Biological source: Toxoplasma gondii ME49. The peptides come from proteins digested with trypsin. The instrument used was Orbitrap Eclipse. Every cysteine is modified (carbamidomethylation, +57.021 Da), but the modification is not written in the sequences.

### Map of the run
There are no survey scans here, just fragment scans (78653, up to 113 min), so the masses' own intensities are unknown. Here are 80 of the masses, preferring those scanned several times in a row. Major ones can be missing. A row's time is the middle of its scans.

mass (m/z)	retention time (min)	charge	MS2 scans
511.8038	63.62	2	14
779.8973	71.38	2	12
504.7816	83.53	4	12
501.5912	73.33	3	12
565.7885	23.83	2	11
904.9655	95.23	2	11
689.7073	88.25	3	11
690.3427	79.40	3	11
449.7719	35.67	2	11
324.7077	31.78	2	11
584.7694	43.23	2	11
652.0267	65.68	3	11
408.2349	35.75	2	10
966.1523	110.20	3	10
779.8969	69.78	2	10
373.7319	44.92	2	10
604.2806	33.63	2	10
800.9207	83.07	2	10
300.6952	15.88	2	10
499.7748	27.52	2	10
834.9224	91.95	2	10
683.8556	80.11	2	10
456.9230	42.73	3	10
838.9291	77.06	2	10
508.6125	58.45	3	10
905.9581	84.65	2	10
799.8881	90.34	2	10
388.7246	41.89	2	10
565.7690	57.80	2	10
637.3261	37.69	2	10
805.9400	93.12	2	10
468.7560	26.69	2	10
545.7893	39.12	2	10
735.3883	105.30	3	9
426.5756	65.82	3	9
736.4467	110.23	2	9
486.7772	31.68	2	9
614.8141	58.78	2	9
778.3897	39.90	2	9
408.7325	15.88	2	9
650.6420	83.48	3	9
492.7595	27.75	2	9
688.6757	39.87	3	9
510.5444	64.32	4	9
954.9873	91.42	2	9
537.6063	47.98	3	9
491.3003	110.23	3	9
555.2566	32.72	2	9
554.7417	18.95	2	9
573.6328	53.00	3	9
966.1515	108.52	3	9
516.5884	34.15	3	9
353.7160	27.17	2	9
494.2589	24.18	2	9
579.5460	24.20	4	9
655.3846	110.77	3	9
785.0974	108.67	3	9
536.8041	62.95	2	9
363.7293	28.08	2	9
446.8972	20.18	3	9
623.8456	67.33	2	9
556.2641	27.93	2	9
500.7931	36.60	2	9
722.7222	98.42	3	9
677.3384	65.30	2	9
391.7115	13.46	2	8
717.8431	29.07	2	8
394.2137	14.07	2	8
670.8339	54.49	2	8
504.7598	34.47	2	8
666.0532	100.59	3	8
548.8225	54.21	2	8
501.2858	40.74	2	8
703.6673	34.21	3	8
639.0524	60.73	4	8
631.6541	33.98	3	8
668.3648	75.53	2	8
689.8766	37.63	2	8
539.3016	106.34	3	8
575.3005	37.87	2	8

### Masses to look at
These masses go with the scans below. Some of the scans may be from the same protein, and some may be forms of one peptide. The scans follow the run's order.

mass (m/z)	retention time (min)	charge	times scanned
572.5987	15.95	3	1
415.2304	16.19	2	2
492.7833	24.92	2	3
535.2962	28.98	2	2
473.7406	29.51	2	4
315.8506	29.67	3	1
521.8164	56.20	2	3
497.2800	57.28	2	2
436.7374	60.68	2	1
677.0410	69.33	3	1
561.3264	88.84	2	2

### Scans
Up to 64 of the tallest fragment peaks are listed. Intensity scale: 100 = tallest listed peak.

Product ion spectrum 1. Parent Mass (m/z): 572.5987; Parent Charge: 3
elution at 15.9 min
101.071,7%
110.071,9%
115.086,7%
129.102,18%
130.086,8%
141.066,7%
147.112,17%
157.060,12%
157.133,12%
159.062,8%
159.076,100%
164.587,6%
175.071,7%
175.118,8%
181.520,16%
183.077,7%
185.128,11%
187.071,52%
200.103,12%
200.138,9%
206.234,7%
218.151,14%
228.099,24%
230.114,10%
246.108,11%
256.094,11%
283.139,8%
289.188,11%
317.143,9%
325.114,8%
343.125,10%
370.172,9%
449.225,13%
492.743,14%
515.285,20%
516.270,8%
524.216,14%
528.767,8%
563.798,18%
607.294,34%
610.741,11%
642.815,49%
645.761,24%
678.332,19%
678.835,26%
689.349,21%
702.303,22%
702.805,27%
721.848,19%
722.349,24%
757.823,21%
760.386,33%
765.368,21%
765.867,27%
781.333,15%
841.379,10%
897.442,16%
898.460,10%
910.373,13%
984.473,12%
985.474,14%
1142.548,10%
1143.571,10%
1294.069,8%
Call: DASSAAASASHASSPEAAK
Estimated confidence: 99%
Also possible: -
Identified fragments: 110.071 imm(H); 129.102 y1-H2O; 130.086 y1-NH3; 147.112 y1; 157.060 internal SS-H2O; 159.076 a2; 175.071 internal SS; 187.071 b2; 200.138 y2-H2O; 218.151 y2; 230.114 internal SAA; 246.108 a3; 256.094 b3-H2O; 289.188 y3; 343.125 b4-H2O; 449.225 y9++; 492.743 y10++; 515.285 y5; 607.294 y13++; 642.815 y14++; 678.332 y15++; 678.835 y15++ isotope; 689.349 y7; 721.848 y16++; 722.349 y16++ isotope; 760.386 y8; 765.368 y17++; 765.867 y17++ isotope; 897.442 y9; 984.473 y10; 985.474 y10 isotope; 1142.548 y12

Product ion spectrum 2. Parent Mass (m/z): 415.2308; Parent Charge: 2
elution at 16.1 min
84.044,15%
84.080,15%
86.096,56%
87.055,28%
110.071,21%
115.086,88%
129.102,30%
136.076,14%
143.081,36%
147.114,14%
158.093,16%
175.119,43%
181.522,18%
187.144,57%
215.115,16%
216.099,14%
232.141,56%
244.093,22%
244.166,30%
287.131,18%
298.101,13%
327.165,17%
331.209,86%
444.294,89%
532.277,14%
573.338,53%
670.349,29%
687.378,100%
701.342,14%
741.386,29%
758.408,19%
Call: AANELVGR
Estimated confidence: 99%
Also possible: -
Identified fragments: 84.044 imm(E-H2O); 86.096 imm(L/I); 87.055 imm(N); 115.086 a2; 143.081 b2; 158.093 y1-NH3; 175.119 y1; 215.115 y2-NH3; 216.099 internal NE-CO; 232.141 y2; 244.093 internal NE; 331.209 y3; 444.294 y4; 573.338 y5; 670.349 y6-NH3; 687.378 y6; 741.386 y7-NH3; 758.408 y7

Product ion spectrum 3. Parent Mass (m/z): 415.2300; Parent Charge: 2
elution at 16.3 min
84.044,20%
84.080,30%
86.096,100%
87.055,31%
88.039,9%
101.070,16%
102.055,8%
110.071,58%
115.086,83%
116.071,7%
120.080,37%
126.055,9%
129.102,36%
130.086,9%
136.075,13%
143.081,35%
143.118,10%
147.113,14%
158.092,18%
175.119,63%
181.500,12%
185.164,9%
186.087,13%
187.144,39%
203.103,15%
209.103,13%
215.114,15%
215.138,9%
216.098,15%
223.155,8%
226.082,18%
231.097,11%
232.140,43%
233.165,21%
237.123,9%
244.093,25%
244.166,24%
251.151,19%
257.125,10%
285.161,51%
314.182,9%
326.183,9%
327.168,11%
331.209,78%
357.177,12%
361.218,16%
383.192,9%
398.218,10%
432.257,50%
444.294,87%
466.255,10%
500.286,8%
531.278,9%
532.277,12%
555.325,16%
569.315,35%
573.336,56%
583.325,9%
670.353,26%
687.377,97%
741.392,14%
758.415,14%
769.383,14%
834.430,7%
The same precursor as scan 2 and at about the same time. Recurring here: scan 2's b2, y1, y2, y3, y4, y5, y6 and y7.
Call: AANELVGR
Estimated confidence: 99%
Also possible: -
Identified fragments: 84.044 imm(E-H2O); 86.096 imm(L/I); 87.055 imm(N); 102.055 imm(E); 115.086 a2; 143.081 b2; 158.092 y1-NH3; 175.119 y1; 186.087 internal AN; 215.114 y2-NH3; 216.098 internal NE-CO; 226.082 internal NE-H2O; 232.140 y2; 244.093 internal NE; 257.125 b3; 314.182 y3-NH3; 331.209 y3; 357.177 internal NEL; 444.294 y4; 555.325 y5-H2O; 573.336 y5; 670.353 y6-NH3; 687.377 y6; 741.392 y7-NH3; 758.415 y7

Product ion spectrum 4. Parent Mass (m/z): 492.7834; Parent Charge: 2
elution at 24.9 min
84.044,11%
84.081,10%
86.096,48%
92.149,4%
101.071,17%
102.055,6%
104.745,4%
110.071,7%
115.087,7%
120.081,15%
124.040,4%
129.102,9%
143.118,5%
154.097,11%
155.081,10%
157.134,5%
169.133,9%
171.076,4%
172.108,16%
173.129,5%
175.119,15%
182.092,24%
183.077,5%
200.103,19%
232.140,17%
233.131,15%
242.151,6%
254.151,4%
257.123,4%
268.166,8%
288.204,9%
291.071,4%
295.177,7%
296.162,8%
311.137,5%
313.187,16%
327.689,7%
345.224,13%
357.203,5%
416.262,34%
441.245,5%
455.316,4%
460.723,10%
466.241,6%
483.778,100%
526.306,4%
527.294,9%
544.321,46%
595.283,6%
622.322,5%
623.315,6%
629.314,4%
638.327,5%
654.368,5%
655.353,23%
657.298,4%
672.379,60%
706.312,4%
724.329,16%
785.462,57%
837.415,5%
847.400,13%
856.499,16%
Call: QAIQQALGR
Estimated confidence: 99%
Also possible: -
Identified fragments: 84.044 imm(Q-NH3); 86.096 imm(L/I); 101.071 a1; 172.108 a2; 175.119 y1; 182.092 b2-H2O; 183.077 b2-NH3; 200.103 b2; 232.140 y2; 242.151 internal IQ; 257.123 internal QQ; 295.177 b3-H2O; 296.162 b3-NH3; 313.187 b3; 345.224 y3; 416.262 y4; 441.245 b4; 483.778 prec-H2O++; 527.294 y5-NH3; 544.321 y5; 623.315 b6-NH3; 655.353 y6-NH3; 672.379 y6; 785.462 y7; 856.499 y8

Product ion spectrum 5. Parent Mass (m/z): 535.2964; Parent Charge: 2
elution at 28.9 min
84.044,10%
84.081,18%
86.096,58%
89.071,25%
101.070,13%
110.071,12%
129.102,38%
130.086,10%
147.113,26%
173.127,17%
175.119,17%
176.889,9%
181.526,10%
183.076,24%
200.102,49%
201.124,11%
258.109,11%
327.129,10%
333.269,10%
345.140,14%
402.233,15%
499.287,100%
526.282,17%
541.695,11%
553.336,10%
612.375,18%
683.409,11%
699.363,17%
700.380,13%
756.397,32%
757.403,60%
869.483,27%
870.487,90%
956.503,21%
Call: LSDAALPPASK
Estimated confidence: 99%
Also possible: -
Identified fragments: 84.081 imm(K-NH3); 86.096 imm(L/I); 129.102 y1-H2O; 130.086 y1-NH3; 147.113 y1; 173.127 a2; 201.124 b2; 258.109 internal DAA; 345.140 internal SDAA; 402.233 y4; 499.287 y5; 612.375 y6; 683.409 y7; 869.483 y9; 956.503 y10

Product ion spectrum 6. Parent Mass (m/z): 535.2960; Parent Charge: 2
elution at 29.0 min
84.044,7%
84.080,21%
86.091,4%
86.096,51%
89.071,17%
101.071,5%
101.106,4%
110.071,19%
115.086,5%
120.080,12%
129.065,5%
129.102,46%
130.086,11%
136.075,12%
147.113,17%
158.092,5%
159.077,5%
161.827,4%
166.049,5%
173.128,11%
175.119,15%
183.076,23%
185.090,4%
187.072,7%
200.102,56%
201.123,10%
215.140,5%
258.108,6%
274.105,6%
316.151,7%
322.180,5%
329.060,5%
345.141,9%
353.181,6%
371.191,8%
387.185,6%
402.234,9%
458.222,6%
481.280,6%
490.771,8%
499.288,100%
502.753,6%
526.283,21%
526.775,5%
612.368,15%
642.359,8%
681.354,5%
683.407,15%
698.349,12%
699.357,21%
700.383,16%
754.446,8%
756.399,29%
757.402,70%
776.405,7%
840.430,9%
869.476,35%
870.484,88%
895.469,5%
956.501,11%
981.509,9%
Same precursor as scan 5 and at about the same time. Shared peaks include that scan's b2, y1, y4, y5, y6, y7, y9 and y10.
Call: LSDAALPPASK
Estimated confidence: 99%
Also possible: -
Identified fragments: 84.080 imm(K-NH3); 86.096 imm(L/I); 101.106 imm(K); 129.102 y1-H2O; 130.086 y1-NH3; 147.113 y1; 173.128 a2; 201.123 b2; 258.108 internal DAA; 274.105 internal SDA; 316.151 b3; 345.141 internal SDAA; 353.181 internal PPAS; 371.191 internal DAAL; 387.185 b4; 402.234 y4; 458.222 b5; 481.280 y5-H2O; 499.288 y5; 526.283 prec-H2O++; 612.368 y6; 683.407 y7; 754.446 y8; 869.476 y9; 956.501 y10

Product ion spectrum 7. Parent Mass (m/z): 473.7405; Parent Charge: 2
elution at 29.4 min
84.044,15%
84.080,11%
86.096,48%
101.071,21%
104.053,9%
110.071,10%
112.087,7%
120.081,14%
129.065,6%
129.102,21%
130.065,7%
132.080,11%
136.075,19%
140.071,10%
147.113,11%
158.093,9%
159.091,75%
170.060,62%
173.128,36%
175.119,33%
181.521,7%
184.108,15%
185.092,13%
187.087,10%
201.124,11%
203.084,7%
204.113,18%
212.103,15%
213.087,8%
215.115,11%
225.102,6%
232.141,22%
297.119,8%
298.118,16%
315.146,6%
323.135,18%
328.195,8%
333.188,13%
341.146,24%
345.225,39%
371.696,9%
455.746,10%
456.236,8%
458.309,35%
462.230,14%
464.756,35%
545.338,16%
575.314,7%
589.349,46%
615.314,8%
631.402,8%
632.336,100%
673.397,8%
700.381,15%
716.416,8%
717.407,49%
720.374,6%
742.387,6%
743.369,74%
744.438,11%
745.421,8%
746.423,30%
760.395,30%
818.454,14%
Call: WQGIETGR
Estimated confidence: 99%
Also possible: -
Identified fragments: 84.044 imm(E-H2O); 86.096 imm(L/I); 101.071 imm(Q); 112.087 imm(R-NH3); 158.093 y1-NH3; 159.091 imm(W); 175.119 y1; 215.115 y2-NH3; 232.141 y2; 298.118 b2-NH3; 315.146 b2; 333.188 y3; 371.696 y7-H2O++; 462.230 y4; 575.314 y5; 615.314 y6-NH3; 632.336 y6; 742.387 y7-H2O; 743.369 y7-NH3; 760.395 y7
Further peaks fit a co-eluting peptide: QTQMILGR (2+), giving 345.225 y3; 458.309 y4; 589.349 y5; 717.407 y6; 818.454 y7

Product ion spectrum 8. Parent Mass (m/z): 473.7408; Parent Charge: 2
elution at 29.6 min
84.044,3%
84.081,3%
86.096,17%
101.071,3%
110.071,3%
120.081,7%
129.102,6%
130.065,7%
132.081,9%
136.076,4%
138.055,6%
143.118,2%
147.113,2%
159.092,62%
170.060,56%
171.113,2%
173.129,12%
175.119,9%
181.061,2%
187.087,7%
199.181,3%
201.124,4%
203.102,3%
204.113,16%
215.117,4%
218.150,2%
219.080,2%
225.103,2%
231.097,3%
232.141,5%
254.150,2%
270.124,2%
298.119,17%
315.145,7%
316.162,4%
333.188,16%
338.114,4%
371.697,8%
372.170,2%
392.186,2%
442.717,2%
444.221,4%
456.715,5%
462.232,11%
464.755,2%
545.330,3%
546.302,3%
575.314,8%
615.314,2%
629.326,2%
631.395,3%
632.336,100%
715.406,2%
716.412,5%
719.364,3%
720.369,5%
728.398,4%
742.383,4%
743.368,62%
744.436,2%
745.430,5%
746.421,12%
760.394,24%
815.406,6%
Same precursor as scan 7 and at about the same time. Shared peaks include that scan's b2, y1, y2, y3, y4, y5, y6 and y7.
Call: WQGIETGR
Estimated confidence: 99%
Also possible: -
Identified fragments: 84.044 imm(E-H2O); 86.096 imm(L/I); 101.071 imm(Q); 143.118 internal GI-CO; 159.092 imm(W); 171.113 internal GI; 175.119 y1; 203.102 internal ET-CO; 215.117 y2-NH3; 231.097 internal ET; 232.141 y2; 298.119 b2-NH3; 315.145 b2; 316.162 y3-NH3; 333.188 y3; 371.697 y7-H2O++; 372.170 b3; 444.221 y4-H2O; 462.232 y4; 575.314 y5; 615.314 y6-NH3; 632.336 y6; 742.383 y7-H2O; 743.368 y7-NH3; 760.394 y7

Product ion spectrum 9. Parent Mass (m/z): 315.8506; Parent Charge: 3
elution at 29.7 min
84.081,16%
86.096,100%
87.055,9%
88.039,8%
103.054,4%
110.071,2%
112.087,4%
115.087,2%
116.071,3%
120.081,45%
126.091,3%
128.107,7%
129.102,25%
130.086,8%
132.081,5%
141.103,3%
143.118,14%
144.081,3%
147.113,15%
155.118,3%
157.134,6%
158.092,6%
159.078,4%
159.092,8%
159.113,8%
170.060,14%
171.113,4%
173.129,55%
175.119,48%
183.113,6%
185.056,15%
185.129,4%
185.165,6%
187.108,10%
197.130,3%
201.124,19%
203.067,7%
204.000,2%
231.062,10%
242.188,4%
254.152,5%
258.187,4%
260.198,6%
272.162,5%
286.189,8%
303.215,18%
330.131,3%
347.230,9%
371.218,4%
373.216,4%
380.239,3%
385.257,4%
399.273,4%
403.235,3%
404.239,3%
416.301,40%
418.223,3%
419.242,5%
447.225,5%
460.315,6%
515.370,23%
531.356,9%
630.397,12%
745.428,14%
Call: ALSTAVGQAK
Estimated confidence: 50%
Also possible: something unlisted, 50%
Identified fragments: 84.081 imm(K-NH3); 86.096 imm(L/I); 129.102 y1-H2O; 130.086 y1-NH3; 147.113 y1; 157.134 a2; 185.129 b2; 201.124 y2-NH3; 254.152 b3-H2O; 272.162 b3; 373.216 b4; 403.235 y4

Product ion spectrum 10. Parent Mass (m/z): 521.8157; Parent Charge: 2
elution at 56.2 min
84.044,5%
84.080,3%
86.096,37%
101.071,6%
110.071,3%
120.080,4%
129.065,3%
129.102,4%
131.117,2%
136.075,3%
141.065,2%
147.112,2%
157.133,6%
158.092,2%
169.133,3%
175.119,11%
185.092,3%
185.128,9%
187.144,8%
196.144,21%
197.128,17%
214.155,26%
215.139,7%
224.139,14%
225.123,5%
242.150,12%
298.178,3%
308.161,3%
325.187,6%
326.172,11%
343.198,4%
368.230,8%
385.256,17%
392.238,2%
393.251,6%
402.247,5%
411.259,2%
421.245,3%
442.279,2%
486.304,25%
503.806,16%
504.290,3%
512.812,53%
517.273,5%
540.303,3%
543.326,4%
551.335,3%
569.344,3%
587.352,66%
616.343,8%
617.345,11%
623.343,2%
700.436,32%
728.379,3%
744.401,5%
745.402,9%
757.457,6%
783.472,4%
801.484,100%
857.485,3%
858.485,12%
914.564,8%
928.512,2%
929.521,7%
Call: QLTLTTPIR
Estimated confidence: 99%
Also possible: -
Identified fragments: 84.044 imm(Q-NH3); 86.096 imm(L/I); 101.071 a1; 158.092 y1-NH3; 175.119 y1; 187.144 internal LT-CO; 197.128 internal LT-H2O; 214.155 a2; 215.139 internal LT; 224.139 b2-H2O; 225.123 b2-NH3; 242.150 b2; 325.187 b3-H2O; 326.172 b3-NH3; 343.198 b3; 368.230 y3-NH3; 385.256 y3; 392.238 y7-H2O++; 486.304 y4; 512.812 prec-H2O++; 540.303 b5-NH3; 569.344 y5-H2O; 587.352 y5; 700.436 y6; 783.472 y7-H2O; 801.484 y7; 914.564 y8

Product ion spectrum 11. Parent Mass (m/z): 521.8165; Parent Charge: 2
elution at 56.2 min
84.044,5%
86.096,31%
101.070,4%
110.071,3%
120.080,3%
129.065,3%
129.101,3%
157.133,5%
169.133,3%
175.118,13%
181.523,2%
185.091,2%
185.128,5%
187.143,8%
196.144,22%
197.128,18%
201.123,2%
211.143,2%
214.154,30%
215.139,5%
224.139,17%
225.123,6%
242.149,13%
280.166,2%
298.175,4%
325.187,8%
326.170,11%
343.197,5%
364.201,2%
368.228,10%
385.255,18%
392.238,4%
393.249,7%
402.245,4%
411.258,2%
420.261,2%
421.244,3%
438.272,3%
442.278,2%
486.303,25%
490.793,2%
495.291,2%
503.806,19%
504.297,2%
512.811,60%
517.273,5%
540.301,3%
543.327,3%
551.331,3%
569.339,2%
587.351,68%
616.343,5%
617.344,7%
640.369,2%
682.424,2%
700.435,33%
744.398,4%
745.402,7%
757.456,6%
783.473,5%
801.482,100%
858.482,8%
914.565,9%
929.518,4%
The same precursor as scan 10 and at about the same time. Shared peaks include that scan's b3, y1, y3, y4, y5, y6, y7 and y8.
Call: QLTLTTPIR
Estimated confidence: 99%
Also possible: -
Identified fragments: 84.044 imm(Q-NH3); 86.096 imm(L/I); 101.070 a1; 175.118 y1; 187.143 internal LT-CO; 197.128 internal LT-H2O; 211.143 internal PI; 214.154 a2; 215.139 internal LT; 224.139 b2-H2O; 225.123 b2-NH3; 242.149 b2; 325.187 b3-H2O; 326.170 b3-NH3; 343.197 b3; 368.228 y3-NH3; 385.255 y3; 392.238 y7-H2O++; 438.272 b4-H2O; 486.303 y4; 512.811 prec-H2O++; 540.301 b5-NH3; 569.339 y5-H2O; 587.351 y5; 640.369 b6-H2O; 682.424 y6-H2O; 700.435 y6; 783.473 y7-H2O; 801.482 y7; 914.565 y8

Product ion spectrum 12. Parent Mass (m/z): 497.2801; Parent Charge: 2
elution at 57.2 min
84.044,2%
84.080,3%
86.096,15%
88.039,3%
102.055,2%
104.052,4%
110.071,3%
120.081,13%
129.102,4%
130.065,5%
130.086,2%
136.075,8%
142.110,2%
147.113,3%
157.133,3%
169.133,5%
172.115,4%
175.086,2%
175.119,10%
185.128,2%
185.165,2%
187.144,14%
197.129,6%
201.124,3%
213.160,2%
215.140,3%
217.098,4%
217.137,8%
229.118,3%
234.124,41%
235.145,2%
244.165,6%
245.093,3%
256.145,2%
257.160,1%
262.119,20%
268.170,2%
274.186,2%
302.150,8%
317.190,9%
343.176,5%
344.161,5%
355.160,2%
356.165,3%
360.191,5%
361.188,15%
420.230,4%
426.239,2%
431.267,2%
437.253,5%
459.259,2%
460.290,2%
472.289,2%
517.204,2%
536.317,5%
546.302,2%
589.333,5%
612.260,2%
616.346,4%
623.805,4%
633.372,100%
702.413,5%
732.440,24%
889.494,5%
Call: NFVPVYVR
Estimated confidence: 99%
Also possible: -
Identified fragments: 120.081 imm(F); 136.075 imm(Y); 169.133 internal VP-CO; 175.119 y1; 197.129 internal VP; 234.124 a2; 245.093 b2-NH3; 257.160 y2-NH3; 262.119 b2; 274.186 y2; 317.190 y5++; 343.176 b3-H2O; 344.161 b3-NH3; 360.191 internal PVY; 361.188 b3; 437.253 y3; 459.259 internal VPVY; 536.317 y4; 616.346 y5-NH3; 633.372 y5; 732.440 y6

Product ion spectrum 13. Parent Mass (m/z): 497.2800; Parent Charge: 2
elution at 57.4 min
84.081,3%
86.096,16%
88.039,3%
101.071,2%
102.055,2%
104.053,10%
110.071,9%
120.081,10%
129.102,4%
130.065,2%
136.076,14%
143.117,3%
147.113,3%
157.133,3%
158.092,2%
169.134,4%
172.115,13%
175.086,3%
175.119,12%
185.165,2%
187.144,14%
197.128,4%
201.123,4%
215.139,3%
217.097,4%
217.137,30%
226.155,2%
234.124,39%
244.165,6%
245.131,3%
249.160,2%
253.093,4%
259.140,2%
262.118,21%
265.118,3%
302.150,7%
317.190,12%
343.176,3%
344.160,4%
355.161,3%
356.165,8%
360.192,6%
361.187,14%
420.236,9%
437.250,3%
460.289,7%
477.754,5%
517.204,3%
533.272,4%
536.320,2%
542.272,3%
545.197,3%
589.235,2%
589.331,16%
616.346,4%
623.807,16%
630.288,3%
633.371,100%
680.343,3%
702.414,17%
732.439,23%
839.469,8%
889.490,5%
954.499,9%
Same precursor as scan 12 and at about the same time. Recurring here: scan 12's b2, b3, y1, y3, y4, y5, y5++ and y6.
Call: NFVPVYVR
Estimated confidence: 99%
Also possible: -
Identified fragments: 120.081 imm(F); 136.076 imm(Y); 158.092 y1-NH3; 169.134 internal VP-CO; 175.119 y1; 197.128 internal VP; 234.124 a2; 262.118 b2; 317.190 y5++; 343.176 b3-H2O; 344.160 b3-NH3; 360.192 internal PVY; 361.187 b3; 437.250 y3; 536.320 y4; 616.346 y5-NH3; 633.371 y5; 732.439 y6

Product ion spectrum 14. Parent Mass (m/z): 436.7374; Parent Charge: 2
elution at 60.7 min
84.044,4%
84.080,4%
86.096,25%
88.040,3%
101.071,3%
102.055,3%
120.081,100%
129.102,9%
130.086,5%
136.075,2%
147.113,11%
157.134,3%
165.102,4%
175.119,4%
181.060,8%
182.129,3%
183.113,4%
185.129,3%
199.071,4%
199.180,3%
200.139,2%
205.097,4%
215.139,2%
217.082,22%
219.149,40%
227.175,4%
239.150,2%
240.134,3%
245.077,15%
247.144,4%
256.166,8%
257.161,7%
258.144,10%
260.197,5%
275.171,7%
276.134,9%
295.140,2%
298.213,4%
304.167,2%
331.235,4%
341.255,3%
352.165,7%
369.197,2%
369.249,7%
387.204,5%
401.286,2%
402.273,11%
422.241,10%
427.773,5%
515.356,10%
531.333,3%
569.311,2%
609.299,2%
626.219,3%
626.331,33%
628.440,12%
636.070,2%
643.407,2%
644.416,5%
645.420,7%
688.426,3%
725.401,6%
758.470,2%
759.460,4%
Call: FVGFFQK
Estimated confidence: 99%
Also possible: -
Identified fragments: 84.044 imm(Q-NH3); 84.080 imm(K-NH3); 101.071 imm(Q); 120.081 imm(F); 129.102 y1-H2O; 130.086 y1-NH3; 147.113 y1; 205.097 internal GF; 219.149 a2; 247.144 b2; 257.161 y2-H2O; 258.144 y2-NH3; 275.171 y2; 276.134 internal FQ; 304.167 b3; 352.165 internal GFF; 422.241 y3; 569.311 y4; 609.299 y5-NH3; 626.331 y5; 725.401 y6

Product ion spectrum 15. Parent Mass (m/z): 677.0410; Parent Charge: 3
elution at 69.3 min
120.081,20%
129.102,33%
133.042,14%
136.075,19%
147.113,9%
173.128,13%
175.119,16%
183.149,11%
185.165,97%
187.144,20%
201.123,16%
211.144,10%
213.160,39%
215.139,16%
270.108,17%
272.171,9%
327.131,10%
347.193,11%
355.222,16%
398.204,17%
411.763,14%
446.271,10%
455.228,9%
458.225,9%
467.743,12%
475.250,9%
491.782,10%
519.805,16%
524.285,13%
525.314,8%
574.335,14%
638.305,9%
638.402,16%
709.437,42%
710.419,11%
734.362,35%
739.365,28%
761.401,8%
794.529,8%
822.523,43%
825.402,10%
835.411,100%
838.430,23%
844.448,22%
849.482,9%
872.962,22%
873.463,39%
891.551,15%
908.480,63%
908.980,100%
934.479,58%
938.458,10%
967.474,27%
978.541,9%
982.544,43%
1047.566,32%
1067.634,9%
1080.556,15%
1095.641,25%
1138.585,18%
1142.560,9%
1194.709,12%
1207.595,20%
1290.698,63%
Call: RLPASLALCLVTCSSKPR
Estimated confidence: 99%
Also possible: -
Identified fragments: 133.042 imm(C(cam)); 175.119 y1; 272.171 y2; 355.222 b7++; 411.763 b8++; 467.743 y8++; 491.782 b9++; 524.285 y9++; 525.314 b5; 574.335 y5; 638.402 b6; 709.437 b7; 734.362 y6; 794.529 a8; 822.523 b8; 835.411 y7; 934.479 y8; 982.544 b9; 1047.566 y9; 1095.641 b10; 1194.709 b11; 1207.595 y10

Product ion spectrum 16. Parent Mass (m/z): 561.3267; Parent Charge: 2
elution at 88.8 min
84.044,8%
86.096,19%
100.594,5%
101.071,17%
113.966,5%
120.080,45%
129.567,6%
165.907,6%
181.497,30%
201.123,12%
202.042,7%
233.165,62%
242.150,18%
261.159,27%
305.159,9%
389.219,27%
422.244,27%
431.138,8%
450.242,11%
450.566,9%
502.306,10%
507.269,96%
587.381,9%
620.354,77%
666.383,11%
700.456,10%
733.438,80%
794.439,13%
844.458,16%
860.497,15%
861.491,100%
Call: FLQLLGGAFR
Estimated confidence: 99%
Also possible: -
Identified fragments: 84.044 imm(Q-NH3); 86.096 imm(L/I); 101.071 imm(Q); 120.080 imm(F); 233.165 a2; 242.150 internal LQ; 261.159 b2; 305.159 y2-NH3; 389.219 b3; 450.242 y4; 502.306 b4; 507.269 y5; 620.354 y6; 733.438 y7; 844.458 y8-NH3; 861.491 y8

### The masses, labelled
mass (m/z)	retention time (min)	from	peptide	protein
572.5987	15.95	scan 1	DASSAAASASHASSPEAAK	RNA cytidine acetyltransferase (S8EUM7)
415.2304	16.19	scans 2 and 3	AANELVGR	RNA cytidine acetyltransferase (S8EUM7)
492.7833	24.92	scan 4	QAIQQALGR	RNA cytidine acetyltransferase (S8EUM7)
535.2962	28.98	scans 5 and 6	LSDAALPPASK	RNA cytidine acetyltransferase (S8EUM7)
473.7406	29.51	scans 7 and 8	WQGIETGR	RNA cytidine acetyltransferase (S8EUM7)
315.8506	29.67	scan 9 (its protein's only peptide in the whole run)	ALSTAVGQAK (uncertain)	Uncharacterized protein (A0A125YIW8), if the peptide is right (rests on one peptide)
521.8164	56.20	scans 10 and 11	QLTLTTPIR	RNA cytidine acetyltransferase (S8EUM7)
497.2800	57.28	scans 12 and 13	NFVPVYVR	RNA cytidine acetyltransferase (S8EUM7)
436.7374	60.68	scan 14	FVGFFQK	RNA cytidine acetyltransferase (S8EUM7)
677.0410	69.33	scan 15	RLPASLALCLVTCSSKPR	RNA cytidine acetyltransferase (S8EUM7)
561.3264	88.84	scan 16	FLQLLGGAFR	RNA cytidine acetyltransferase (S8EUM7)

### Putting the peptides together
- Scans 1, 2, 3, 4, 5, 6, 7, 8, 10, 11, 12, 13, 14, 15 and 16: 10 peptides of RNA cytidine acetyltransferase (TGME49_218610, S8EUM7). These scans cover residues 526-534, 559-569, 653-661, 786-804, 853-860, 910-925, 942-969 and 1085-1091 of its 1247 residues.